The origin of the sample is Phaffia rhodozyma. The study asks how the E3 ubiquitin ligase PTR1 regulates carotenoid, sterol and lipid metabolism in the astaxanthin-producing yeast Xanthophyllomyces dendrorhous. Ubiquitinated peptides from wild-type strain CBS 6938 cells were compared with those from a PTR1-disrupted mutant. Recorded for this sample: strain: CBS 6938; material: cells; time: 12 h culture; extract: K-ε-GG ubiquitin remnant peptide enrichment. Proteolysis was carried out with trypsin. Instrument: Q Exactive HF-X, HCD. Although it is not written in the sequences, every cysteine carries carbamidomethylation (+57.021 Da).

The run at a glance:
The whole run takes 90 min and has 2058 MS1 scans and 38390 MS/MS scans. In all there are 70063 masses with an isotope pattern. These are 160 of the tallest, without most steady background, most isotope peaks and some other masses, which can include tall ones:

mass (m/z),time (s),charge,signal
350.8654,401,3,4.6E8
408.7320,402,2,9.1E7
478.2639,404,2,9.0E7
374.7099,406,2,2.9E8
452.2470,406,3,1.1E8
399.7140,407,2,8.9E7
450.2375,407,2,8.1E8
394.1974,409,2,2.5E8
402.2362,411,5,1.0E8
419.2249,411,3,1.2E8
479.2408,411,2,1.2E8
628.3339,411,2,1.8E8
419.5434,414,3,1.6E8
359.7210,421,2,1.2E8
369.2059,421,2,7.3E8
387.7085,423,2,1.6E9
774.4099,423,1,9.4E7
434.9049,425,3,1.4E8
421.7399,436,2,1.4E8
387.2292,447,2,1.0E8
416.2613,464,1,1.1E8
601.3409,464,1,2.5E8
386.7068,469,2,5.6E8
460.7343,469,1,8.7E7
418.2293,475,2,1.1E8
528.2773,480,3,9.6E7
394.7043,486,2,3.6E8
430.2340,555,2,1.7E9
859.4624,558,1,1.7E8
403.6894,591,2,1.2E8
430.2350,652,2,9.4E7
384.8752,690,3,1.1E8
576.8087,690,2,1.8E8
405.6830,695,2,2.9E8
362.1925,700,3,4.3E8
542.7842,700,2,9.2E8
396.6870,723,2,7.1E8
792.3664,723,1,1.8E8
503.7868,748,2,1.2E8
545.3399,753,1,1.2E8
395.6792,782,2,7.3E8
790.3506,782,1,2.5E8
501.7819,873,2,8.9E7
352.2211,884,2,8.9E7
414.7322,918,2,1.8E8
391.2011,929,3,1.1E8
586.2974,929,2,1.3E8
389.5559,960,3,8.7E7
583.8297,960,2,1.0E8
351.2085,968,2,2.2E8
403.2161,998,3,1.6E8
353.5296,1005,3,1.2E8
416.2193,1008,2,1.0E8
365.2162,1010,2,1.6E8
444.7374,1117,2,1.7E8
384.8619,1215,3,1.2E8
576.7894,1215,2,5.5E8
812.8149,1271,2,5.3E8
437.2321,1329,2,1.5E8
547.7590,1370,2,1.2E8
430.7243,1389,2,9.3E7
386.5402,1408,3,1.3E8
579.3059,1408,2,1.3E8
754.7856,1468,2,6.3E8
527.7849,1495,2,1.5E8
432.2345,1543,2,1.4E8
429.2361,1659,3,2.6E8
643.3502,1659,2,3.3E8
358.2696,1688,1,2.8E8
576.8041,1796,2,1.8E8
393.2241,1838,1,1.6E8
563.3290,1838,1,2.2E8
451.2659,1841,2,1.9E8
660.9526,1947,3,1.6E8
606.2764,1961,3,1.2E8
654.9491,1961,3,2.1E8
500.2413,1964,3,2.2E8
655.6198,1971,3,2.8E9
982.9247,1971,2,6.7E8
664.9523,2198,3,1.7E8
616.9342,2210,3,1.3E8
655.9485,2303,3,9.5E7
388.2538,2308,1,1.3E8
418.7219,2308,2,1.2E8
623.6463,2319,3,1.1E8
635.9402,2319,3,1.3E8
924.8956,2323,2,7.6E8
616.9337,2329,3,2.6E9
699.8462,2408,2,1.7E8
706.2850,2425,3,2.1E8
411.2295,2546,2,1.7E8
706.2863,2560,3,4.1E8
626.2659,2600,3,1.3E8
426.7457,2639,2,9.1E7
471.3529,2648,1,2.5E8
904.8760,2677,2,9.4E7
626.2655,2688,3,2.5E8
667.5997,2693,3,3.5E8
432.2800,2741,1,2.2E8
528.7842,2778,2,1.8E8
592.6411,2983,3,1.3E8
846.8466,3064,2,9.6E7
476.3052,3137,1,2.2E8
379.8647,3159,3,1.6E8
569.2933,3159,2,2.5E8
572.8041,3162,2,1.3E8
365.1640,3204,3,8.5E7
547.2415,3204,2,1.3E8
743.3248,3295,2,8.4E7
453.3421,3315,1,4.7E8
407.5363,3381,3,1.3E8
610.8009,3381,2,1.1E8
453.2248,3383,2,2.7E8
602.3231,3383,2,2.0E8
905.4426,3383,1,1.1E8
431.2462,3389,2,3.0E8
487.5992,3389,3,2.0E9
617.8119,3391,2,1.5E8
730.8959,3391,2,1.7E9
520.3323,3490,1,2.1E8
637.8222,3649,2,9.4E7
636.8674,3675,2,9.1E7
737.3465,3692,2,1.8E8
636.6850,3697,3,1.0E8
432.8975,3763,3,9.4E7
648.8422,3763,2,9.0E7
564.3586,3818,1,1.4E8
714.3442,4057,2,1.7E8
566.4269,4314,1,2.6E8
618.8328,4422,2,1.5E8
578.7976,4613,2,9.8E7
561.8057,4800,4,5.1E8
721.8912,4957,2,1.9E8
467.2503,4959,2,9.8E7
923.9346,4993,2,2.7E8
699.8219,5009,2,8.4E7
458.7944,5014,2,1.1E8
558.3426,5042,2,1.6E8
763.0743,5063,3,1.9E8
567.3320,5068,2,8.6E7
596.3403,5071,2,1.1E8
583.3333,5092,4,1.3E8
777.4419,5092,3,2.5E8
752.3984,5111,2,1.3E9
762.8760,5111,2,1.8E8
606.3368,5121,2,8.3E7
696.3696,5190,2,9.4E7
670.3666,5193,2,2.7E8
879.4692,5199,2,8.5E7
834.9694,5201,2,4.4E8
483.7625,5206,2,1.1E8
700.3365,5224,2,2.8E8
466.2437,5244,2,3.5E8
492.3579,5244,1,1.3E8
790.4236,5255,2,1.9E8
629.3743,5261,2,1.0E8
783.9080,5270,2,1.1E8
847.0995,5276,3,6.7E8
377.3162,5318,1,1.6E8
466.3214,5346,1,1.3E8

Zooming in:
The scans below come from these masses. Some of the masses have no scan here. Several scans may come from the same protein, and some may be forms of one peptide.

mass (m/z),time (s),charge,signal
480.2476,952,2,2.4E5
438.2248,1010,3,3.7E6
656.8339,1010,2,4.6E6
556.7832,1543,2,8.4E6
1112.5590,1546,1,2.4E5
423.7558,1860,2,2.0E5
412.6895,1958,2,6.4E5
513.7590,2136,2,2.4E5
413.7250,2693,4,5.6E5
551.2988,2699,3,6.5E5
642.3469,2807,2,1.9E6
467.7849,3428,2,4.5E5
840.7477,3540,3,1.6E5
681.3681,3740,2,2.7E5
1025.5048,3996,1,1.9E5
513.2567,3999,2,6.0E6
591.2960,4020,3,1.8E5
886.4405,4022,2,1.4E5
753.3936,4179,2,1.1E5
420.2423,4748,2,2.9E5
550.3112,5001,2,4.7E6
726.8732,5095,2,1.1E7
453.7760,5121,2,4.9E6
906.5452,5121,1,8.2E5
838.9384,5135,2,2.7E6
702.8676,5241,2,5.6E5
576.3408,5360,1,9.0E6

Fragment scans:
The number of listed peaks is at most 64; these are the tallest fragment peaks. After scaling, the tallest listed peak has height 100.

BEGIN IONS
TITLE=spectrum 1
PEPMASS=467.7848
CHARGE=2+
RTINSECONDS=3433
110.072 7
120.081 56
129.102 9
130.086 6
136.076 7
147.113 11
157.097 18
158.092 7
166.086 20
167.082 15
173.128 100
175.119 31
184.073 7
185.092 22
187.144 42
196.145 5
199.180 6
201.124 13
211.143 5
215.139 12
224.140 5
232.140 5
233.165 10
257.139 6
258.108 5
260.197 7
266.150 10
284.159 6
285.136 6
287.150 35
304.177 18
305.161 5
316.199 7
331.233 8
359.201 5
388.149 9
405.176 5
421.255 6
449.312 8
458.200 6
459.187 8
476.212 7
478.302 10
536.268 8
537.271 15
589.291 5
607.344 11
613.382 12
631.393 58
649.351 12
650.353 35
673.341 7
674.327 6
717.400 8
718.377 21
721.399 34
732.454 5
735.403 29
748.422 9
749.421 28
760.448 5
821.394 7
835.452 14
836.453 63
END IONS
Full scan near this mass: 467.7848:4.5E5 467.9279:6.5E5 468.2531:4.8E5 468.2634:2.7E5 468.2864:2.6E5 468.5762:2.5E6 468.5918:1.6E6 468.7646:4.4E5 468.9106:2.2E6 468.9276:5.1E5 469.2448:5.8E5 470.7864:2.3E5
Candidates, best first:
#1 FRPLVFR (90%)
Protein: GTP-binding protein AARP2 involved in 40S ribosome biogenesis (A0A0F7SK15, Phaffia rhodozyma)
Fragment ions:
120.081 → Imm-F
158.092 → y1-NH3
175.119 → y1
287.150 → b2-NH3
304.177 → b2
305.161 → y2-NH3
316.199 → y5 2+
421.255 → y3
613.382 → b5
631.393 → y5
732.454 → a6
760.448 → b6

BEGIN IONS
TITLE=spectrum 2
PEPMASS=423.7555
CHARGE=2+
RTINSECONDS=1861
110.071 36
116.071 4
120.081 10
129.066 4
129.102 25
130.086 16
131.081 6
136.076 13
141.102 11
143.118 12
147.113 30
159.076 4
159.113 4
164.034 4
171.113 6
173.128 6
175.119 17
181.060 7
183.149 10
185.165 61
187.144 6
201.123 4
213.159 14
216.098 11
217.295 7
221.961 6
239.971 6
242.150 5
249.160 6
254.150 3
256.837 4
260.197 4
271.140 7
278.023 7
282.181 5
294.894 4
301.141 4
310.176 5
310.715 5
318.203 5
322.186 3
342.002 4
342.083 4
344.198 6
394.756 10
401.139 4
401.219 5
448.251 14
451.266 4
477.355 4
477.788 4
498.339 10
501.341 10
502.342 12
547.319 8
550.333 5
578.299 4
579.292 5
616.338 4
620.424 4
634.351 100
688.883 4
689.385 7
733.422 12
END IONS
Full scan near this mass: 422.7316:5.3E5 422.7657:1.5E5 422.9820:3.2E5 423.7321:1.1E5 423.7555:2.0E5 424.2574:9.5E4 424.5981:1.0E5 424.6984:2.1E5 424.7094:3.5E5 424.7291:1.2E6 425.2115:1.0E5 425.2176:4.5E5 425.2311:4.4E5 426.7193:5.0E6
Candidates, best first:
#1 IVSVSSVR (90%)
Protein: Alpha-aminoadipate reductase (A0A0F7SEP1, Phaffia rhodozyma)
Fragment ions:
175.119 → y1
185.165 → a2
213.159 → b2
282.181 → b3-H2O
448.251 → y4
547.319 → y5
616.338 → y6-H2O
634.351 → y6
733.422 → y7

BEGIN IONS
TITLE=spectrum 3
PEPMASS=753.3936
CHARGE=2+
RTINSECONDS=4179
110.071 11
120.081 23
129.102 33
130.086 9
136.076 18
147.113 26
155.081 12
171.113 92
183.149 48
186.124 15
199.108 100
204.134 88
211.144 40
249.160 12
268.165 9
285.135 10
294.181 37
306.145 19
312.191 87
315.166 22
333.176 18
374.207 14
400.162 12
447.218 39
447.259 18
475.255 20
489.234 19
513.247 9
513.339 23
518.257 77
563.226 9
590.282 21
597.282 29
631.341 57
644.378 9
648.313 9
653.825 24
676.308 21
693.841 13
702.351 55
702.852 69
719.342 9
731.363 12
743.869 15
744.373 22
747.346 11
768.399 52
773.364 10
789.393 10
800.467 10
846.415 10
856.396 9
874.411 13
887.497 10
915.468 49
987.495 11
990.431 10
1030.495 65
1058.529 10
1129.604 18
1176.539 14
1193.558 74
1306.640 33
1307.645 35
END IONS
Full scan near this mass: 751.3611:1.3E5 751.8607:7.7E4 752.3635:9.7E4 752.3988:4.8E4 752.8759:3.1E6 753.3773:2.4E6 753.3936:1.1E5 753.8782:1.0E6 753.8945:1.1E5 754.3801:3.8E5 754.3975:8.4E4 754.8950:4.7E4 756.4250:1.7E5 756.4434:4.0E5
Candidates, best first:
#1 TGFAGGQSGVMPIGVK (85%)
Protein: Autophagy-related protein 13 (A0A0F7SJW6, Phaffia rhodozyma)
Fragment ions:
120.081 → Imm-F
129.102 → y1-H2O
130.086 → y1-NH3
147.113 → y1
306.145 → b3
513.339 → y5
644.378 → y6
800.467 → y8
887.497 → y9
1129.604 → y12

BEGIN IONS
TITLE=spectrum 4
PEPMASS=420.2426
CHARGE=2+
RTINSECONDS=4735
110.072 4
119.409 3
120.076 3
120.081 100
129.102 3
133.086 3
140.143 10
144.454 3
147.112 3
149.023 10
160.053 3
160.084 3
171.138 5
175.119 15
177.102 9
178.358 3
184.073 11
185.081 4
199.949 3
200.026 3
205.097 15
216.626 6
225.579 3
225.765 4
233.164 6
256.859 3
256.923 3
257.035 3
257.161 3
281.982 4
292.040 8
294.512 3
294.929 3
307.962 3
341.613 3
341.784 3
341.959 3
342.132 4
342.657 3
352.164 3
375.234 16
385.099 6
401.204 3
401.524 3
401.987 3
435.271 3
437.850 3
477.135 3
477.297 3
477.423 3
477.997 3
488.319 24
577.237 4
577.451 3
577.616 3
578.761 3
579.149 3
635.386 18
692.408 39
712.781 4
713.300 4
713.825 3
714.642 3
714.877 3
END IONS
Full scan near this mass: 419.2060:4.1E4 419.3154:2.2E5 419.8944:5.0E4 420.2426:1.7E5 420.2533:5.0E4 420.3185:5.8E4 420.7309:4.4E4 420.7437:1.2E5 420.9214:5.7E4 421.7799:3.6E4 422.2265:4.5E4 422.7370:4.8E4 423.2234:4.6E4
Candidates, best first:
#1 FGFLTVR (99%)
Protein: GTP-binding protein AARP2 involved in 40S ribosome biogenesis (A0A0F7SK15, Phaffia rhodozyma)
Fragment ions:
120.081 → Imm-F
175.119 → y1
177.102 → a2
205.097 → b2
257.161 → y2-NH3
352.164 → b3
375.234 → y3
488.319 → y4
635.386 → y5
692.408 → y6

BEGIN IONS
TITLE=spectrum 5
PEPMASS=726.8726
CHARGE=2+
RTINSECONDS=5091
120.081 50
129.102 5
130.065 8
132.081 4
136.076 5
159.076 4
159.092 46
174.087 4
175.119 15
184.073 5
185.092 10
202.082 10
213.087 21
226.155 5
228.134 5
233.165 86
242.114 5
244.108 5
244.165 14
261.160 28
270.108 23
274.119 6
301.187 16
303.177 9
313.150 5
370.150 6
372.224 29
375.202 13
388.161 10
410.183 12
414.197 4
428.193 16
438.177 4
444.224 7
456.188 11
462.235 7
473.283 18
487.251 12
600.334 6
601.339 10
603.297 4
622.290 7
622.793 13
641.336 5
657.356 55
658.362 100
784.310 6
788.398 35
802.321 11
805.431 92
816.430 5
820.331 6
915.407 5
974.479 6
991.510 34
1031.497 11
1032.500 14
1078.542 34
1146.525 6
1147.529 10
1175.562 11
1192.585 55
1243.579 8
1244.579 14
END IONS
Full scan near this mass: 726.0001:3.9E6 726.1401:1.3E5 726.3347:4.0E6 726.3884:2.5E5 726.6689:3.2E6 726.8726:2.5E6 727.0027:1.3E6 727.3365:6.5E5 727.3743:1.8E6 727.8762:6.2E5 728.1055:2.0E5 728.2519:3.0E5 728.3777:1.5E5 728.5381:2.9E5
Candidates, best first:
#1 FINSWFGQGIQR (99%)
Protein: Alpha-aminoadipate reductase (A0A0F7SEP1, Phaffia rhodozyma)
Fragment ions:
120.081 → Imm-F
159.092 → Imm-W
174.087 → NS-CO internal
175.119 → y1
184.073 → NS-H2O internal
202.082 → NS internal
228.134 → IN internal
233.165 → a2
261.160 → b2
274.119 → SW internal
303.177 → y2
370.150 → NSW-H2O internal
375.202 → b3
388.161 → NSW internal
444.224 → b4-H2O
462.235 → b4
473.283 → y4
601.339 → y5
641.336 → y6-NH3
658.362 → y6
788.398 → y7-NH3
805.431 → y7
974.479 → y8-NH3
991.510 → y8
1078.542 → y9
1175.562 → y10-NH3
1192.585 → y10

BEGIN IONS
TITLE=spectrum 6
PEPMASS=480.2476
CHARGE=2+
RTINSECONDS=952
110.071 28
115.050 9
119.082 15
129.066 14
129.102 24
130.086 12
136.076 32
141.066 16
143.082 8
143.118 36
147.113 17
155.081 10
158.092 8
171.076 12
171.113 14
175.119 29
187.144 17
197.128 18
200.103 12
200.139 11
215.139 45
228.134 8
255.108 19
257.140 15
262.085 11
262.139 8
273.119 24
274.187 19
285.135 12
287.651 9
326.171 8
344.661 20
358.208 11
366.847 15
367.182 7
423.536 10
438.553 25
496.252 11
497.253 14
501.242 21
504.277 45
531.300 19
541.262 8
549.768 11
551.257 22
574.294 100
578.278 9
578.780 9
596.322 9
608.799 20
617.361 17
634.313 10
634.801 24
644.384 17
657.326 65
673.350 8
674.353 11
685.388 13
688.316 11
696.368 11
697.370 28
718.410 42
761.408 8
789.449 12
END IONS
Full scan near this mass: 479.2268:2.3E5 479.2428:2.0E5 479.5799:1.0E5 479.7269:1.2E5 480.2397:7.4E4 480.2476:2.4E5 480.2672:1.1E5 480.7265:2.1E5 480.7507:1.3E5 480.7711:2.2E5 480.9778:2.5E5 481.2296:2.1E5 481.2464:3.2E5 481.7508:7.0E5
Candidates, best first:
#1 GTNLPSSGAR (90%)
Protein: GTP-binding protein AARP2 involved in 40S ribosome biogenesis (A0A0F7SK15, Phaffia rhodozyma)
Fragment ions:
141.066 → b2-H2O
158.092 → y1-NH3
175.119 → y1
255.108 → b3-H2O
273.119 → b3
287.651 → y6 2+
574.294 → y6
657.326 → b7

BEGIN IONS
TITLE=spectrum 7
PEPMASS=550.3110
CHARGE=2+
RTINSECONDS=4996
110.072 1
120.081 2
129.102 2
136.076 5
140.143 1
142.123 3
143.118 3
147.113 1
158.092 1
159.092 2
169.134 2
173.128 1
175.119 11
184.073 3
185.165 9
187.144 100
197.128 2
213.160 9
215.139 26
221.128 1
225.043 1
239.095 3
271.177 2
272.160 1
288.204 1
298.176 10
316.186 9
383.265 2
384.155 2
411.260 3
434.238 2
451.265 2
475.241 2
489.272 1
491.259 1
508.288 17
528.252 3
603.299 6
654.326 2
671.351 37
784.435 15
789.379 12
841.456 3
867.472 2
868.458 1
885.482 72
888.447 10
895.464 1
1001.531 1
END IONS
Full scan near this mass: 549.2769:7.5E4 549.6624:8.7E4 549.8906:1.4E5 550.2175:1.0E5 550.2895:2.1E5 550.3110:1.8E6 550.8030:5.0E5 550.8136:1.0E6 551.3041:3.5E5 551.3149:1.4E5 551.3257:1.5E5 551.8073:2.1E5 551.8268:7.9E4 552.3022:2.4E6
Candidates, best first:
#1 TITLYGYLR (99%)
Protein: GTP-binding protein AARP2 involved in 40S ribosome biogenesis (A0A0F7SK15, Phaffia rhodozyma)
Fragment ions:
136.076 → Imm-Y
158.092 → y1-NH3
175.119 → y1
187.144 → a2
197.128 → b2-H2O
215.139 → b2
271.177 → y2-NH3
288.204 → y2
298.176 → b3-H2O
316.186 → b3
384.155 → YGY internal
411.260 → b4-H2O
434.238 → y3-NH3
451.265 → y3
491.259 → y4-NH3
508.288 → y4
654.326 → y5-NH3
671.351 → y5
784.435 → y6
867.472 → y7-H2O
868.458 → y7-NH3
885.482 → y7

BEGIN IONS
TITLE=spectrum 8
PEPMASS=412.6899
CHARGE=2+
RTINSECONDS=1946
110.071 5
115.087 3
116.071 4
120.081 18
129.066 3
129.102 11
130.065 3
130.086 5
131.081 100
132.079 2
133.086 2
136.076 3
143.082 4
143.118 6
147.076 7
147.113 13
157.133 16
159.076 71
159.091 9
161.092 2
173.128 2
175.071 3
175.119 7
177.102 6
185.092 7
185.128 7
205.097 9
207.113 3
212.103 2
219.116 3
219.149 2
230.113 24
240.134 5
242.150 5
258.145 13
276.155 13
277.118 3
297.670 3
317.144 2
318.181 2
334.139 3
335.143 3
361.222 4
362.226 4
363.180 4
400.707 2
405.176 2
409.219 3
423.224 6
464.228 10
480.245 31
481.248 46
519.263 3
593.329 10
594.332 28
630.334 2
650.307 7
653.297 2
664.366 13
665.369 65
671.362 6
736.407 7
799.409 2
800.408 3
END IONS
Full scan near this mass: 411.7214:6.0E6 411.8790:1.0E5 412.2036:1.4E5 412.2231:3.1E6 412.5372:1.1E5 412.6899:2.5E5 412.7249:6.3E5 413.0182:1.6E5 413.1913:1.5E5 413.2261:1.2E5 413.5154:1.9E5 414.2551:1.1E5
Candidates, best first:
#1 SSWTGMR (90%)
Protein: GTP-binding protein AARP2 involved in 40S ribosome biogenesis (A0A0F7SK15, Phaffia rhodozyma)
Fragment ions:
147.076 → a2
159.091 → Imm-W
175.071 → b2
175.119 → y1
317.144 → y5-NH3 2+
363.180 → y3
464.228 → y4
650.307 → y5

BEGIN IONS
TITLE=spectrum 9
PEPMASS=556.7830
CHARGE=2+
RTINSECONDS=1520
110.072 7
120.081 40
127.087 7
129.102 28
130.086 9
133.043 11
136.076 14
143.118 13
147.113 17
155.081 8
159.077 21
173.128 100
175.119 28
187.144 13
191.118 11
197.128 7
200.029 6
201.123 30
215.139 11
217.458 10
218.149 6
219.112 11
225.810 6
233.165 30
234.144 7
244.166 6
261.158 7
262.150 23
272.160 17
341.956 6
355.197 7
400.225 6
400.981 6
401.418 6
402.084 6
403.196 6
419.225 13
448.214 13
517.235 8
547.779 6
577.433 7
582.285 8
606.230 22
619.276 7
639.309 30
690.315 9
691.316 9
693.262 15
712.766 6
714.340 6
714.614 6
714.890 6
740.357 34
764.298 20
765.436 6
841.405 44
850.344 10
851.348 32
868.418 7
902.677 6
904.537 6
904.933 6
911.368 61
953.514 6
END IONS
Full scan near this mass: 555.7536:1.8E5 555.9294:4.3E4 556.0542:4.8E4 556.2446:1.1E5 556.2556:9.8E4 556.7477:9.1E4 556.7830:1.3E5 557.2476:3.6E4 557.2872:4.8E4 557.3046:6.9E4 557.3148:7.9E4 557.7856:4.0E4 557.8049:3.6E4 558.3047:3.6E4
Candidates, best first:
#1 TGLTTGYGQSK (99%)
Protein: Alpha-aminoadipate reductase (A0A0F7SEP1, Phaffia rhodozyma)
Fragment ions:
129.102 → y1-H2O
130.086 → y1-NH3
136.076 → Imm-Y
147.113 → y1
159.077 → b2
234.144 → y2
244.166 → a3
272.160 → b3
355.197 → b4-H2O
419.225 → y4
547.779 → p-H2O 2+
582.285 → y5
639.309 → y6
740.357 → y7
841.405 → y8

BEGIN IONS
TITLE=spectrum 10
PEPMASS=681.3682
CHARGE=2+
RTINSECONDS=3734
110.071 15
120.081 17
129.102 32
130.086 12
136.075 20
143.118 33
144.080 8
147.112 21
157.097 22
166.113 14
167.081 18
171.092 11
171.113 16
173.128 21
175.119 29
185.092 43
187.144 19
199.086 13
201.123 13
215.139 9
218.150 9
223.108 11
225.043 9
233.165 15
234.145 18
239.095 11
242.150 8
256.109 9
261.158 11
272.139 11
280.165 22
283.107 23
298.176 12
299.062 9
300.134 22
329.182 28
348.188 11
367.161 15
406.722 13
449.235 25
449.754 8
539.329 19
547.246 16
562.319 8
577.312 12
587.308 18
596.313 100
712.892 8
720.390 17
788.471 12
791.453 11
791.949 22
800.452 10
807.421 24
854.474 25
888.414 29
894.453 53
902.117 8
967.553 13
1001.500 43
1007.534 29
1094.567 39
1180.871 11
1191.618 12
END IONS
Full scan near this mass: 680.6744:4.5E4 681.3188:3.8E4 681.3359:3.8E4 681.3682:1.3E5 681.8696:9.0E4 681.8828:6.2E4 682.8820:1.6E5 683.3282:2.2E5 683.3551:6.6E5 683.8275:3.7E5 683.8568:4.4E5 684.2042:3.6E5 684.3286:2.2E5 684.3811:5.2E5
Candidates, best first:
#1 GLPSLSSSAITSNK (99%)
Protein: GTP-binding protein AARP2 involved in 40S ribosome biogenesis (A0A0F7SK15, Phaffia rhodozyma)
Fragment ions:
129.102 → y1-H2O
130.086 → y1-NH3
143.118 → a2
147.112 → y1
171.113 → b2
261.158 → y2
280.165 → LPS-H2O internal
298.176 → LPS internal
348.188 → y3
449.235 → y4
562.319 → y5
587.308 → y12-H2O 2+
596.313 → y12 2+
720.390 → y7
807.421 → y8
894.453 → y9
1007.534 → y10
1094.567 → y11
1191.618 → y12

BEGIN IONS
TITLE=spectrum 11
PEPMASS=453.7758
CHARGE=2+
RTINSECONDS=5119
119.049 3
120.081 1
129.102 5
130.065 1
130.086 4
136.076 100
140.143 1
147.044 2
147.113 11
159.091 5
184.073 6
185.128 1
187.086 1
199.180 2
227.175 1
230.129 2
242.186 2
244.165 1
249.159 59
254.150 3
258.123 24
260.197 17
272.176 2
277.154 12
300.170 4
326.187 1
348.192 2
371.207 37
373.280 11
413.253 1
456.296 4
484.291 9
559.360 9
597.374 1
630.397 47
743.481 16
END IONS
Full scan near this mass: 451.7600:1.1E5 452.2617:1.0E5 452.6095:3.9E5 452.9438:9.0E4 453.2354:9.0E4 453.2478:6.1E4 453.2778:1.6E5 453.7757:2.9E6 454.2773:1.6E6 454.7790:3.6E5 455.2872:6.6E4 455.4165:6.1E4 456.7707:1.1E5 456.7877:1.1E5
Candidates, best first:
#1 YLAWLIK (99%)
Protein: Alpha-aminoadipate reductase (A0A0F7SEP1, Phaffia rhodozyma)
Fragment ions:
129.102 → y1-H2O
130.086 → y1-NH3
136.076 → Imm-Y
147.113 → y1
159.091 → Imm-W
185.128 → LA internal
199.180 → LI-CO internal
227.175 → LI internal
230.129 → AW-CO internal
242.186 → y2-H2O
249.159 → a2
258.123 → AW internal
260.197 → y2
272.176 → WL-CO internal
277.154 → b2
300.170 → WL internal
348.192 → b3
371.207 → LAW internal
373.280 → y3
413.253 → WLI internal
484.291 → LAWL internal
559.360 → y4
630.397 → y5
743.481 → y6

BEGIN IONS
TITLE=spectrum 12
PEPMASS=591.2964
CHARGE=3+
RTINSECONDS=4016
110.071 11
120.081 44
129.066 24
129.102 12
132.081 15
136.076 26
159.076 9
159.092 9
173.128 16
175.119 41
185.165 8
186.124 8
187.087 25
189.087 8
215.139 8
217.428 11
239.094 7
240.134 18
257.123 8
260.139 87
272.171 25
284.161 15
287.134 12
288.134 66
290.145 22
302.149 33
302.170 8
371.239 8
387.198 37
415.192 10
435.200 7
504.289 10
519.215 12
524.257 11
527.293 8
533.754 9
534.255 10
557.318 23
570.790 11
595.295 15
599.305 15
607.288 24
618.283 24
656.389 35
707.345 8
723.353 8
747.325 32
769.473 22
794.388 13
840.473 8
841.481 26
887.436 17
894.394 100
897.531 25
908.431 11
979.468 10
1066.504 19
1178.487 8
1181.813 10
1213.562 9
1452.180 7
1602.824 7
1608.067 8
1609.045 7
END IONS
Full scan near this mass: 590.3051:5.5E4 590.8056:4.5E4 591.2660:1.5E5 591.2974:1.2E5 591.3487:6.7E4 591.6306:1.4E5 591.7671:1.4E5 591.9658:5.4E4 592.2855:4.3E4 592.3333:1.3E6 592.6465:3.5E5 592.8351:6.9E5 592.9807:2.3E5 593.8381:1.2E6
Candidates, best first:
#1 GSITSIFSANAQAHPDR (99%)
Protein: Alpha-aminoadipate reductase (A0A0F7SEP1, Phaffia rhodozyma)
Fragment ions:
110.071 → Imm-H
120.081 → Imm-F
175.119 → y1
240.134 → b3-H2O
257.123 → ANA internal
284.161 → SIT-H2O internal
290.145 → y2
302.170 → SIT internal
387.198 → y3
524.257 → y4
533.754 → y10 2+
534.255 → y10 2+ 13C
595.295 → y5
607.288 → y11 2+
707.345 → y13 2+
723.353 → y6
794.388 → y7
908.431 → y8
979.468 → y9
1066.504 → y10
1213.562 → y11

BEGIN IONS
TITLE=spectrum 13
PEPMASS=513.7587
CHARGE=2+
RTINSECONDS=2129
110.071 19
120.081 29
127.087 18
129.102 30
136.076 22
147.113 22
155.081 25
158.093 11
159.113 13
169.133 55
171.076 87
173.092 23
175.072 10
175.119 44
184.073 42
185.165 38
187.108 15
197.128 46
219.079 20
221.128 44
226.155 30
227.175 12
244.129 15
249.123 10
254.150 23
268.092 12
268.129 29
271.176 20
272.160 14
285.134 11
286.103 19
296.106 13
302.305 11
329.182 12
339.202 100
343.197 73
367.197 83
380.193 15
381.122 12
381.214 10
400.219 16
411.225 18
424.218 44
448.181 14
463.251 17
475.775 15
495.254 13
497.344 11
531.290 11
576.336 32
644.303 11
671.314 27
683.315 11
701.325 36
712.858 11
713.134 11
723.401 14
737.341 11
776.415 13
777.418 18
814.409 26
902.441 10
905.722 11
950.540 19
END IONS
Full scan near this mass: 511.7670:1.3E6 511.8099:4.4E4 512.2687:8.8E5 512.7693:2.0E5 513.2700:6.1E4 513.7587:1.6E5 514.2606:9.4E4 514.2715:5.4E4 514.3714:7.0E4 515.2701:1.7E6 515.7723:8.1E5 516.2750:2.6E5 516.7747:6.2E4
Candidates, best first:
#1 DSTFLSTQK (80%)
Protein: Alpha-aminoadipate reductase (A0A0F7SEP1, Phaffia rhodozyma), if the peptide is right
Fragment ions:
120.081 → Imm-F
129.102 → y1-H2O
147.113 → y1
175.072 → a2
286.103 → b3-H2O
463.251 → y4
576.336 → y5
723.401 → y6

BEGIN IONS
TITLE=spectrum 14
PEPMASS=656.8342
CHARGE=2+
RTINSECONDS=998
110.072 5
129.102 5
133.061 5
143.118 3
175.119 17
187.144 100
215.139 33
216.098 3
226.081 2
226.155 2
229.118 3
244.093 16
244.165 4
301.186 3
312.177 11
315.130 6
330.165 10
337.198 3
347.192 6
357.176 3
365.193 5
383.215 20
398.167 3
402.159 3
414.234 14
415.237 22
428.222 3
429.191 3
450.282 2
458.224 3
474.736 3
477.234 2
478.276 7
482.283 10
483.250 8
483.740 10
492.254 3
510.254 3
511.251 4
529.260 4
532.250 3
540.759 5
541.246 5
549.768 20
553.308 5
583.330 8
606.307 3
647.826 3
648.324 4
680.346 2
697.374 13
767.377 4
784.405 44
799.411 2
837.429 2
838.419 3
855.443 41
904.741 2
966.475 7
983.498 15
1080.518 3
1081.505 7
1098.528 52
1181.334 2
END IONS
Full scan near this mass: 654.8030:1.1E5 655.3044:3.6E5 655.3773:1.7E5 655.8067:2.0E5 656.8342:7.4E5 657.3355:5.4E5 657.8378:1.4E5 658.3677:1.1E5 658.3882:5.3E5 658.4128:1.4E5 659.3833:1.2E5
Candidates, best first:
#1 TIDQASNTVAHR (99%)
Protein: Alpha-aminoadipate reductase (A0A0F7SEP1, Phaffia rhodozyma)
Fragment ions:
110.072 → Imm-H
175.119 → y1
187.144 → a2
215.139 → b2
216.098 → NT internal
229.118 → ID internal
244.093 → DQ internal
312.177 → y2
315.130 → DQA internal
330.165 → b3
357.176 → IDQ internal
383.215 → y3
402.159 → DQAS internal
428.222 → y8 2+
458.224 → b4
482.283 → y4
483.250 → y9-H2O 2+
483.740 → y9-NH3 2+
492.254 → y9 2+
511.251 → b5-H2O
529.260 → b5
540.759 → y10-H2O 2+
549.768 → y10 2+
583.330 → y5
606.307 → y11 2+
647.826 → p-H2O 2+
648.324 → p-NH3 2+
680.346 → y6-NH3
697.374 → y6
767.377 → y7-NH3
784.405 → y7
837.429 → y8-H2O
838.419 → y8-NH3
855.443 → y8
966.475 → y9-NH3
983.498 → y9
1080.518 → y10-H2O
1081.505 → y10-NH3
1098.528 → y10

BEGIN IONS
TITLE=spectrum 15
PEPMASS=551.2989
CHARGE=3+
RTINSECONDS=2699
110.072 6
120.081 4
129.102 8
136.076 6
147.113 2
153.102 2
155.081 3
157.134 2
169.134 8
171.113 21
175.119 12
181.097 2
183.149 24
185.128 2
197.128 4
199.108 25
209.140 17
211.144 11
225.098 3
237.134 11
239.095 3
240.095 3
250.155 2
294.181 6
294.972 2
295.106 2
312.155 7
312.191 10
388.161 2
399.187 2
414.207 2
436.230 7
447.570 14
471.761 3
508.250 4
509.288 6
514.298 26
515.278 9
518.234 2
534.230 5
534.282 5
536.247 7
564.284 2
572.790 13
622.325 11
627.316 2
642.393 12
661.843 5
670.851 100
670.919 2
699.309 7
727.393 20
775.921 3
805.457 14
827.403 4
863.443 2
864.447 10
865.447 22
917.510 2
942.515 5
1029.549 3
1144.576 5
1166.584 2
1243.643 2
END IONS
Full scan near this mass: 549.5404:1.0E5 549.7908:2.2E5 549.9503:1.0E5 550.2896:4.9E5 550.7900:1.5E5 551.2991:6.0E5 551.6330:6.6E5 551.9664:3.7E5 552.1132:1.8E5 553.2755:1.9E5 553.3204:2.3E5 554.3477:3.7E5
Candidates, best first:
#1 TPLPVDSHYKPIER (99%)
Protein: GTP-binding protein AARP2 involved in 40S ribosome biogenesis (A0A0F7SK15, Phaffia rhodozyma)
Fragment ions:
110.072 → Imm-H
136.076 → Imm-Y
169.134 → PV-CO internal
171.113 → a2
175.119 → y1
181.097 → b2-H2O
183.149 → PL-CO internal
197.128 → PV internal
199.108 → b2
211.144 → PL internal
225.098 → SH internal
294.181 → b3-H2O
312.155 → PVD internal
312.191 → b3
388.161 → SHY internal
399.187 → PVDS internal
447.570 → y11 3+
471.761 → y7 2+
514.298 → y4
515.278 → y8 2+
536.247 → PVDSH internal
572.790 → y9 2+
622.325 → y10 2+
642.393 → y5
661.843 → y11-H2O 2+
670.851 → y11 2+
699.309 → PVDSHY internal
727.393 → y12 2+
775.921 → y13 2+
805.457 → y6
942.515 → y7
1029.549 → y8
1144.576 → y9
1243.643 → y10

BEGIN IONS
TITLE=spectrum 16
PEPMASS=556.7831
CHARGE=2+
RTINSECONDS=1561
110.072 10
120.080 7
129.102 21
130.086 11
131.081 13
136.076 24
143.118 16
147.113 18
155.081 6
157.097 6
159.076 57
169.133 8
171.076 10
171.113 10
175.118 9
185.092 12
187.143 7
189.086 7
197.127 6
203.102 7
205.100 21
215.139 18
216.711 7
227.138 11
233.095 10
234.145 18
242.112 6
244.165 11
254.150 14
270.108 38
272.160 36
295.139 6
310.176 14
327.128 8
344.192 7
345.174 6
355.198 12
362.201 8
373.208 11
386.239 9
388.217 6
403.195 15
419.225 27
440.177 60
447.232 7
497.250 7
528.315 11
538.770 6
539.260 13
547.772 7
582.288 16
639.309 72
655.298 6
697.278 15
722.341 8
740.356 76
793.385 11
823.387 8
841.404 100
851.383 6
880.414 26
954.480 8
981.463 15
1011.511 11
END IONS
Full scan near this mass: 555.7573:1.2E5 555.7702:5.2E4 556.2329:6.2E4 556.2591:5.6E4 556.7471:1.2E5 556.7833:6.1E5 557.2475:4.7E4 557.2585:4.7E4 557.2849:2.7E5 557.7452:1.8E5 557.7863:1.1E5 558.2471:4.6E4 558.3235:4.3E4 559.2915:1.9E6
Same precursor as scan 9. Recurring here: that scan's b3, y1, y2, y4, y5, y6, y7 and y8.
Candidates, best first:
#1 TGLTTGYGQSK (99%)
Protein: Alpha-aminoadipate reductase (A0A0F7SEP1, Phaffia rhodozyma)
Fragment ions:
129.102 → y1-H2O
130.086 → y1-NH3
131.081 → a2
136.076 → Imm-Y
143.118 → GL-CO internal
147.113 → y1
159.076 → b2
171.113 → GL internal
185.092 → TT-H2O internal
187.143 → LT-CO internal
197.127 → LT-H2O internal
203.102 → TT internal
215.139 → LT internal
234.145 → y2
244.165 → a3
254.150 → b3-H2O
272.160 → b3
344.192 → y3-H2O
345.174 → y3-NH3
355.198 → b4-H2O
362.201 → y3
373.208 → b4
419.225 → y4
497.250 → y10-H2O 2+
547.772 → p-H2O 2+
582.288 → y5
639.309 → y6
722.341 → y7-H2O
740.356 → y7
823.387 → y8-H2O
841.404 → y8
954.480 → y9
1011.511 → y10

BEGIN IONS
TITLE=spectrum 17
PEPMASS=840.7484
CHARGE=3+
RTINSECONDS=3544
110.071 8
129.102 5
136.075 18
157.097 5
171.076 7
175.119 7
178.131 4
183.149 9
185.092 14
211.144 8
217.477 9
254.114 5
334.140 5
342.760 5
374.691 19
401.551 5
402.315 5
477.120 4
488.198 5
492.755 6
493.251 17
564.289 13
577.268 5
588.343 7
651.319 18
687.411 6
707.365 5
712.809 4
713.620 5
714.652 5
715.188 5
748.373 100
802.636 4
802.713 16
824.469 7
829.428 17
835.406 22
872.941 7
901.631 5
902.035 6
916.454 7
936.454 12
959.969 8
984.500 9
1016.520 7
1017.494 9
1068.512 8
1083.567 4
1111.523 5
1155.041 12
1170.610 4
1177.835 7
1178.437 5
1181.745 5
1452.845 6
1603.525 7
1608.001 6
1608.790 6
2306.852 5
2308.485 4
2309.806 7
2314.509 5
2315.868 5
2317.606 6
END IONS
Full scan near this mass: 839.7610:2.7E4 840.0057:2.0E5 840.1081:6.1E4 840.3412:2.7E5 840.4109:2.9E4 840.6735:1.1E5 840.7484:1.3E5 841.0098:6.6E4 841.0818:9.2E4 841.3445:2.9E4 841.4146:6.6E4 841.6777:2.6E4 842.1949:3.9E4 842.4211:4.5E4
Candidates, best first:
#1 LPSSTDSSSPFGSVSVCHVTSRPK with an M+1 precursor (99%)
Protein: Alpha-aminoadipate reductase (A0A0F7SEP1, Phaffia rhodozyma)
Fragment ions:
110.071 → Imm-H
129.102 → y1-H2O
183.149 → a2
211.144 → b2
488.198 → PSSTD internal
492.755 → y8 2+
588.343 → y5
687.411 → y6
707.365 → y13 2+
802.713 → y23 3+
824.469 → y7
829.428 → y15 2+
872.941 → y16 2+
916.454 → y17 2+
959.969 → y18 2+
984.500 → y8
1017.494 → y19 2+
1083.567 → y9
1111.523 → y21 2+
1155.041 → y22 2+
1170.610 → y10

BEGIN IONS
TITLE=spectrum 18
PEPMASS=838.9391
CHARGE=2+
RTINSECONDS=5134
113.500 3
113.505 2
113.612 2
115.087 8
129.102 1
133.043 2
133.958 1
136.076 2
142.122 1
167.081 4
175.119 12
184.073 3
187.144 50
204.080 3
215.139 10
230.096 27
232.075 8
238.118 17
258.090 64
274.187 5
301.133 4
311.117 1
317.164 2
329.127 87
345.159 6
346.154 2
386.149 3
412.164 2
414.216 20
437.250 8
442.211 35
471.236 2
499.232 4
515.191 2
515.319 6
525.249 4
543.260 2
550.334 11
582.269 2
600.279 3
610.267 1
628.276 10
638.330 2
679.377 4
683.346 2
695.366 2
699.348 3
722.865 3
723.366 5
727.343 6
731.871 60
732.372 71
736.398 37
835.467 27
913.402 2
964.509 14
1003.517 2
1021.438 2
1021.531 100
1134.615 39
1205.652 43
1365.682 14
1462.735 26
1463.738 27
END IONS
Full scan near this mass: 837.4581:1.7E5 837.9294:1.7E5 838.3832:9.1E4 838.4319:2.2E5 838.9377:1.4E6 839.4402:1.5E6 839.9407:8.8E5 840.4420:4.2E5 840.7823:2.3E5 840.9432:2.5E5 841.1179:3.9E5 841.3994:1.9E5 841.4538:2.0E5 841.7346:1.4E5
Candidates, best first:
#1 TIPCAIGEVGELYVR (99%)
Protein: Alpha-aminoadipate reductase (A0A0F7SEP1, Phaffia rhodozyma)
Fragment ions:
133.043 → Imm-C(cam)
136.076 → Imm-Y
175.119 → y1
187.144 → a2
204.080 → CA-CO internal
215.139 → b2
230.096 → PC-CO internal
232.075 → CA internal
258.090 → PC internal
274.187 → y2
329.127 → PCA internal
345.159 → CAI internal
437.250 → y3
442.211 → IPCA internal
499.232 → PCAIG internal
525.249 → b5-H2O
543.260 → b5
550.334 → y4
628.276 → PCAIGE internal
638.330 → b6-H2O
679.377 → y5
683.346 → y12 2+
722.865 → y13-H2O 2+
723.366 → y13-H2O 2+ 13C
731.871 → y13 2+
732.372 → y13 2+ 13C
736.398 → y6
835.467 → y7
964.509 → y8
1003.517 → y9-H2O
1021.531 → y9
1134.615 → y10
1205.652 → y11
1365.682 → y12
1462.735 → y13
1463.738 → y13 13C

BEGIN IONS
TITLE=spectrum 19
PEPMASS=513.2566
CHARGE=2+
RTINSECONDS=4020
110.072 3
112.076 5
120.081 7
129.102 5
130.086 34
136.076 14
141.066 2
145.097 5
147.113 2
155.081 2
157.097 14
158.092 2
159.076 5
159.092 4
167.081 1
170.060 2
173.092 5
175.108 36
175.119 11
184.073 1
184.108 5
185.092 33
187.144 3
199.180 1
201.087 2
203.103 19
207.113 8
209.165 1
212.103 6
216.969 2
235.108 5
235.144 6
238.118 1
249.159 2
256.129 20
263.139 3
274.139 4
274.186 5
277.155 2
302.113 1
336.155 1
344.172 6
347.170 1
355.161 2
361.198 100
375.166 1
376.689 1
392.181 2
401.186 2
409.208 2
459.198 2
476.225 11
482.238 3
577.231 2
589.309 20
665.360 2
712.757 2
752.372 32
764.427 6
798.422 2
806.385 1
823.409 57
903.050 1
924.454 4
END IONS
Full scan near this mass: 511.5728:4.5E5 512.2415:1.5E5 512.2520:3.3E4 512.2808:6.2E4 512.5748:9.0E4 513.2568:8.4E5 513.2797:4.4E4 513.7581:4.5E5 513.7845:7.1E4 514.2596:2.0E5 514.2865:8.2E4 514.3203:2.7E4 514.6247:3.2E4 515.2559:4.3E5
Candidates, best first:
#1 TTAYLDWR (99%)
Protein: Alpha-aminoadipate reductase (A0A0F7SEP1, Phaffia rhodozyma)
Fragment ions:
136.076 → Imm-Y
145.097 → TA-CO internal
155.081 → TA-H2O internal
158.092 → y1-NH3
159.092 → Imm-W
173.092 → TA internal
175.108 → a2
175.119 → y1
185.092 → b2-H2O
203.103 → b2
207.113 → AY-CO internal
235.108 → AY internal
249.159 → YL-CO internal
256.129 → b3-H2O
274.139 → b3
277.155 → YL internal
302.113 → DW internal
336.155 → TAY internal
344.172 → y2-NH3
361.198 → y2
376.689 → y5 2+
392.181 → YLD internal
459.198 → y3-NH3
476.225 → y3
589.309 → y4
752.372 → y5
806.385 → y6-NH3
823.409 → y6
924.454 → y7

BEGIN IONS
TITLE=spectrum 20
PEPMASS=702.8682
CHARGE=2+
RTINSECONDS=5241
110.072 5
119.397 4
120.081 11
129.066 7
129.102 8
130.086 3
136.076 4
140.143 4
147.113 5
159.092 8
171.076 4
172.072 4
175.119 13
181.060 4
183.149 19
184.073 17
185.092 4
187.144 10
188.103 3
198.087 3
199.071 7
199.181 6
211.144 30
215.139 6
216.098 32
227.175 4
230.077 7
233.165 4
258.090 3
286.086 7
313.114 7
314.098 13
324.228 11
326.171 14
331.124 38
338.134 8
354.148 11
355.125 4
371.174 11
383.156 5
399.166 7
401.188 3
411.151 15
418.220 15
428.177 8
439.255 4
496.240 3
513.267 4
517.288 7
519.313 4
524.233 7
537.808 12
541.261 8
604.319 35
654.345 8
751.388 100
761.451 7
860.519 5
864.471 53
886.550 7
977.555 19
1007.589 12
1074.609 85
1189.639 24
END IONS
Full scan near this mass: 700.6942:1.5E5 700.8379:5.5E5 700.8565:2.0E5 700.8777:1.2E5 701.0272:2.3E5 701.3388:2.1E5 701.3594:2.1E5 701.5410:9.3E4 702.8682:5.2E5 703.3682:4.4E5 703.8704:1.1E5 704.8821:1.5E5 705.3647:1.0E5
Candidates, best first:
#1 TNDPLIFSVGWR (99%)
Protein: GTP-binding protein AARP2 involved in 40S ribosome biogenesis (A0A0F7SK15, Phaffia rhodozyma)
Fragment ions:
120.081 → Imm-F
159.092 → Imm-W
175.119 → y1
183.149 → PL-CO internal
188.103 → a2
198.087 → b2-H2O
199.071 → b2-NH3
199.181 → LI-CO internal
211.144 → PL internal
216.098 → b2
227.175 → LI internal
230.077 → ND internal
313.114 → b3-H2O
314.098 → b3-NH3
324.228 → PLI internal
326.171 → DPL internal
331.124 → b3
401.188 → y3-NH3
411.151 → b4-NH3
418.220 → y3
428.177 → b4
439.255 → DPLI internal
513.267 → a5
517.288 → y4
524.233 → b5-NH3
537.808 → y9 2+
541.261 → b5
604.319 → y5
654.345 → b6
751.388 → y6
864.471 → y7
977.555 → y8
1074.609 → y9
1189.639 → y10

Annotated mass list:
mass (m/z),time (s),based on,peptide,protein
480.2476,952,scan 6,GTNLPSSGAR,GTP-binding protein AARP2 involved in 40S ribosome biogenesis (A0A0F7SK15)
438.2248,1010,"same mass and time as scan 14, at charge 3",TIDQASNTVAHR,Alpha-aminoadipate reductase (A0A0F7SEP1)
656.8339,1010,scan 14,TIDQASNTVAHR,Alpha-aminoadipate reductase (A0A0F7SEP1)
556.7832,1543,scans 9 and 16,TGLTTGYGQSK,Alpha-aminoadipate reductase (A0A0F7SEP1)
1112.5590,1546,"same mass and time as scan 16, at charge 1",TGLTTGYGQSK,Alpha-aminoadipate reductase (A0A0F7SEP1)
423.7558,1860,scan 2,IVSVSSVR,Alpha-aminoadipate reductase (A0A0F7SEP1)
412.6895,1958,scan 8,SSWTGMR,GTP-binding protein AARP2 involved in 40S ribosome biogenesis (A0A0F7SK15)
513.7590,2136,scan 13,DSTFLSTQK (uncertain),"Alpha-aminoadipate reductase (A0A0F7SEP1), if the peptide is right"
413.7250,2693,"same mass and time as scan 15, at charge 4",TPLPVDSHYKPIER,GTP-binding protein AARP2 involved in 40S ribosome biogenesis (A0A0F7SK15)
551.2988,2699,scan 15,TPLPVDSHYKPIER,GTP-binding protein AARP2 involved in 40S ribosome biogenesis (A0A0F7SK15)
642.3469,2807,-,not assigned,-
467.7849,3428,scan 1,FRPLVFR,GTP-binding protein AARP2 involved in 40S ribosome biogenesis (A0A0F7SK15)
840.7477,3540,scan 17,LPSSTDSSSPFGSVSVCHVTSRPK with an M+1 precursor,Alpha-aminoadipate reductase (A0A0F7SEP1)
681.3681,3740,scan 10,GLPSLSSSAITSNK,GTP-binding protein AARP2 involved in 40S ribosome biogenesis (A0A0F7SK15)
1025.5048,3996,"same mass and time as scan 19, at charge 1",TTAYLDWR,Alpha-aminoadipate reductase (A0A0F7SEP1)
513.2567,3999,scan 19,TTAYLDWR,Alpha-aminoadipate reductase (A0A0F7SEP1)
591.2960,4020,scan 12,GSITSIFSANAQAHPDR,Alpha-aminoadipate reductase (A0A0F7SEP1)
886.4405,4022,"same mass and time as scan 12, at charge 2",GSITSIFSANAQAHPDR,Alpha-aminoadipate reductase (A0A0F7SEP1)
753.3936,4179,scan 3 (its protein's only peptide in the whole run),TGFAGGQSGVMPIGVK,Autophagy-related protein 13 (A0A0F7SJW6) (rests on one peptide)
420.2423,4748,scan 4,FGFLTVR,GTP-binding protein AARP2 involved in 40S ribosome biogenesis (A0A0F7SK15)
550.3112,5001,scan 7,TITLYGYLR,GTP-binding protein AARP2 involved in 40S ribosome biogenesis (A0A0F7SK15)
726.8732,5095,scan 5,FINSWFGQGIQR,Alpha-aminoadipate reductase (A0A0F7SEP1)
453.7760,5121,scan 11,YLAWLIK,Alpha-aminoadipate reductase (A0A0F7SEP1)
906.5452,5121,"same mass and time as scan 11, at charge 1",YLAWLIK,Alpha-aminoadipate reductase (A0A0F7SEP1)
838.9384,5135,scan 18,TIPCAIGEVGELYVR,Alpha-aminoadipate reductase (A0A0F7SEP1)
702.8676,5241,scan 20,TNDPLIFSVGWR,GTP-binding protein AARP2 involved in 40S ribosome biogenesis (A0A0F7SK15)
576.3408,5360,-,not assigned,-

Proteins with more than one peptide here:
- Scans 1, 4, 6, 7, 8, 10, 15 and 20: 8 peptides of GTP-binding protein AARP2 involved in 40S ribosome biogenesis (A0A0F7SK15, Phaffia rhodozyma). These scans cover residues 237-243, 272-290, 485-498, 814-820, 833-844, 1017-1023 and 1036-1049 of its 1177 residues.
- Scans 2, 5, 9, 11, 12, 14, 16, 17, 18 and 19: 9 peptides of Alpha-aminoadipate reductase (A0A0F7SEP1, Phaffia rhodozyma). These scans cover residues 259-275, 303-314, 644-658, 676-687, 1199-1209, 1280-1311, 1330-1337 and 1400-1406 of its 1438 residues. Scan 13 may belong here too.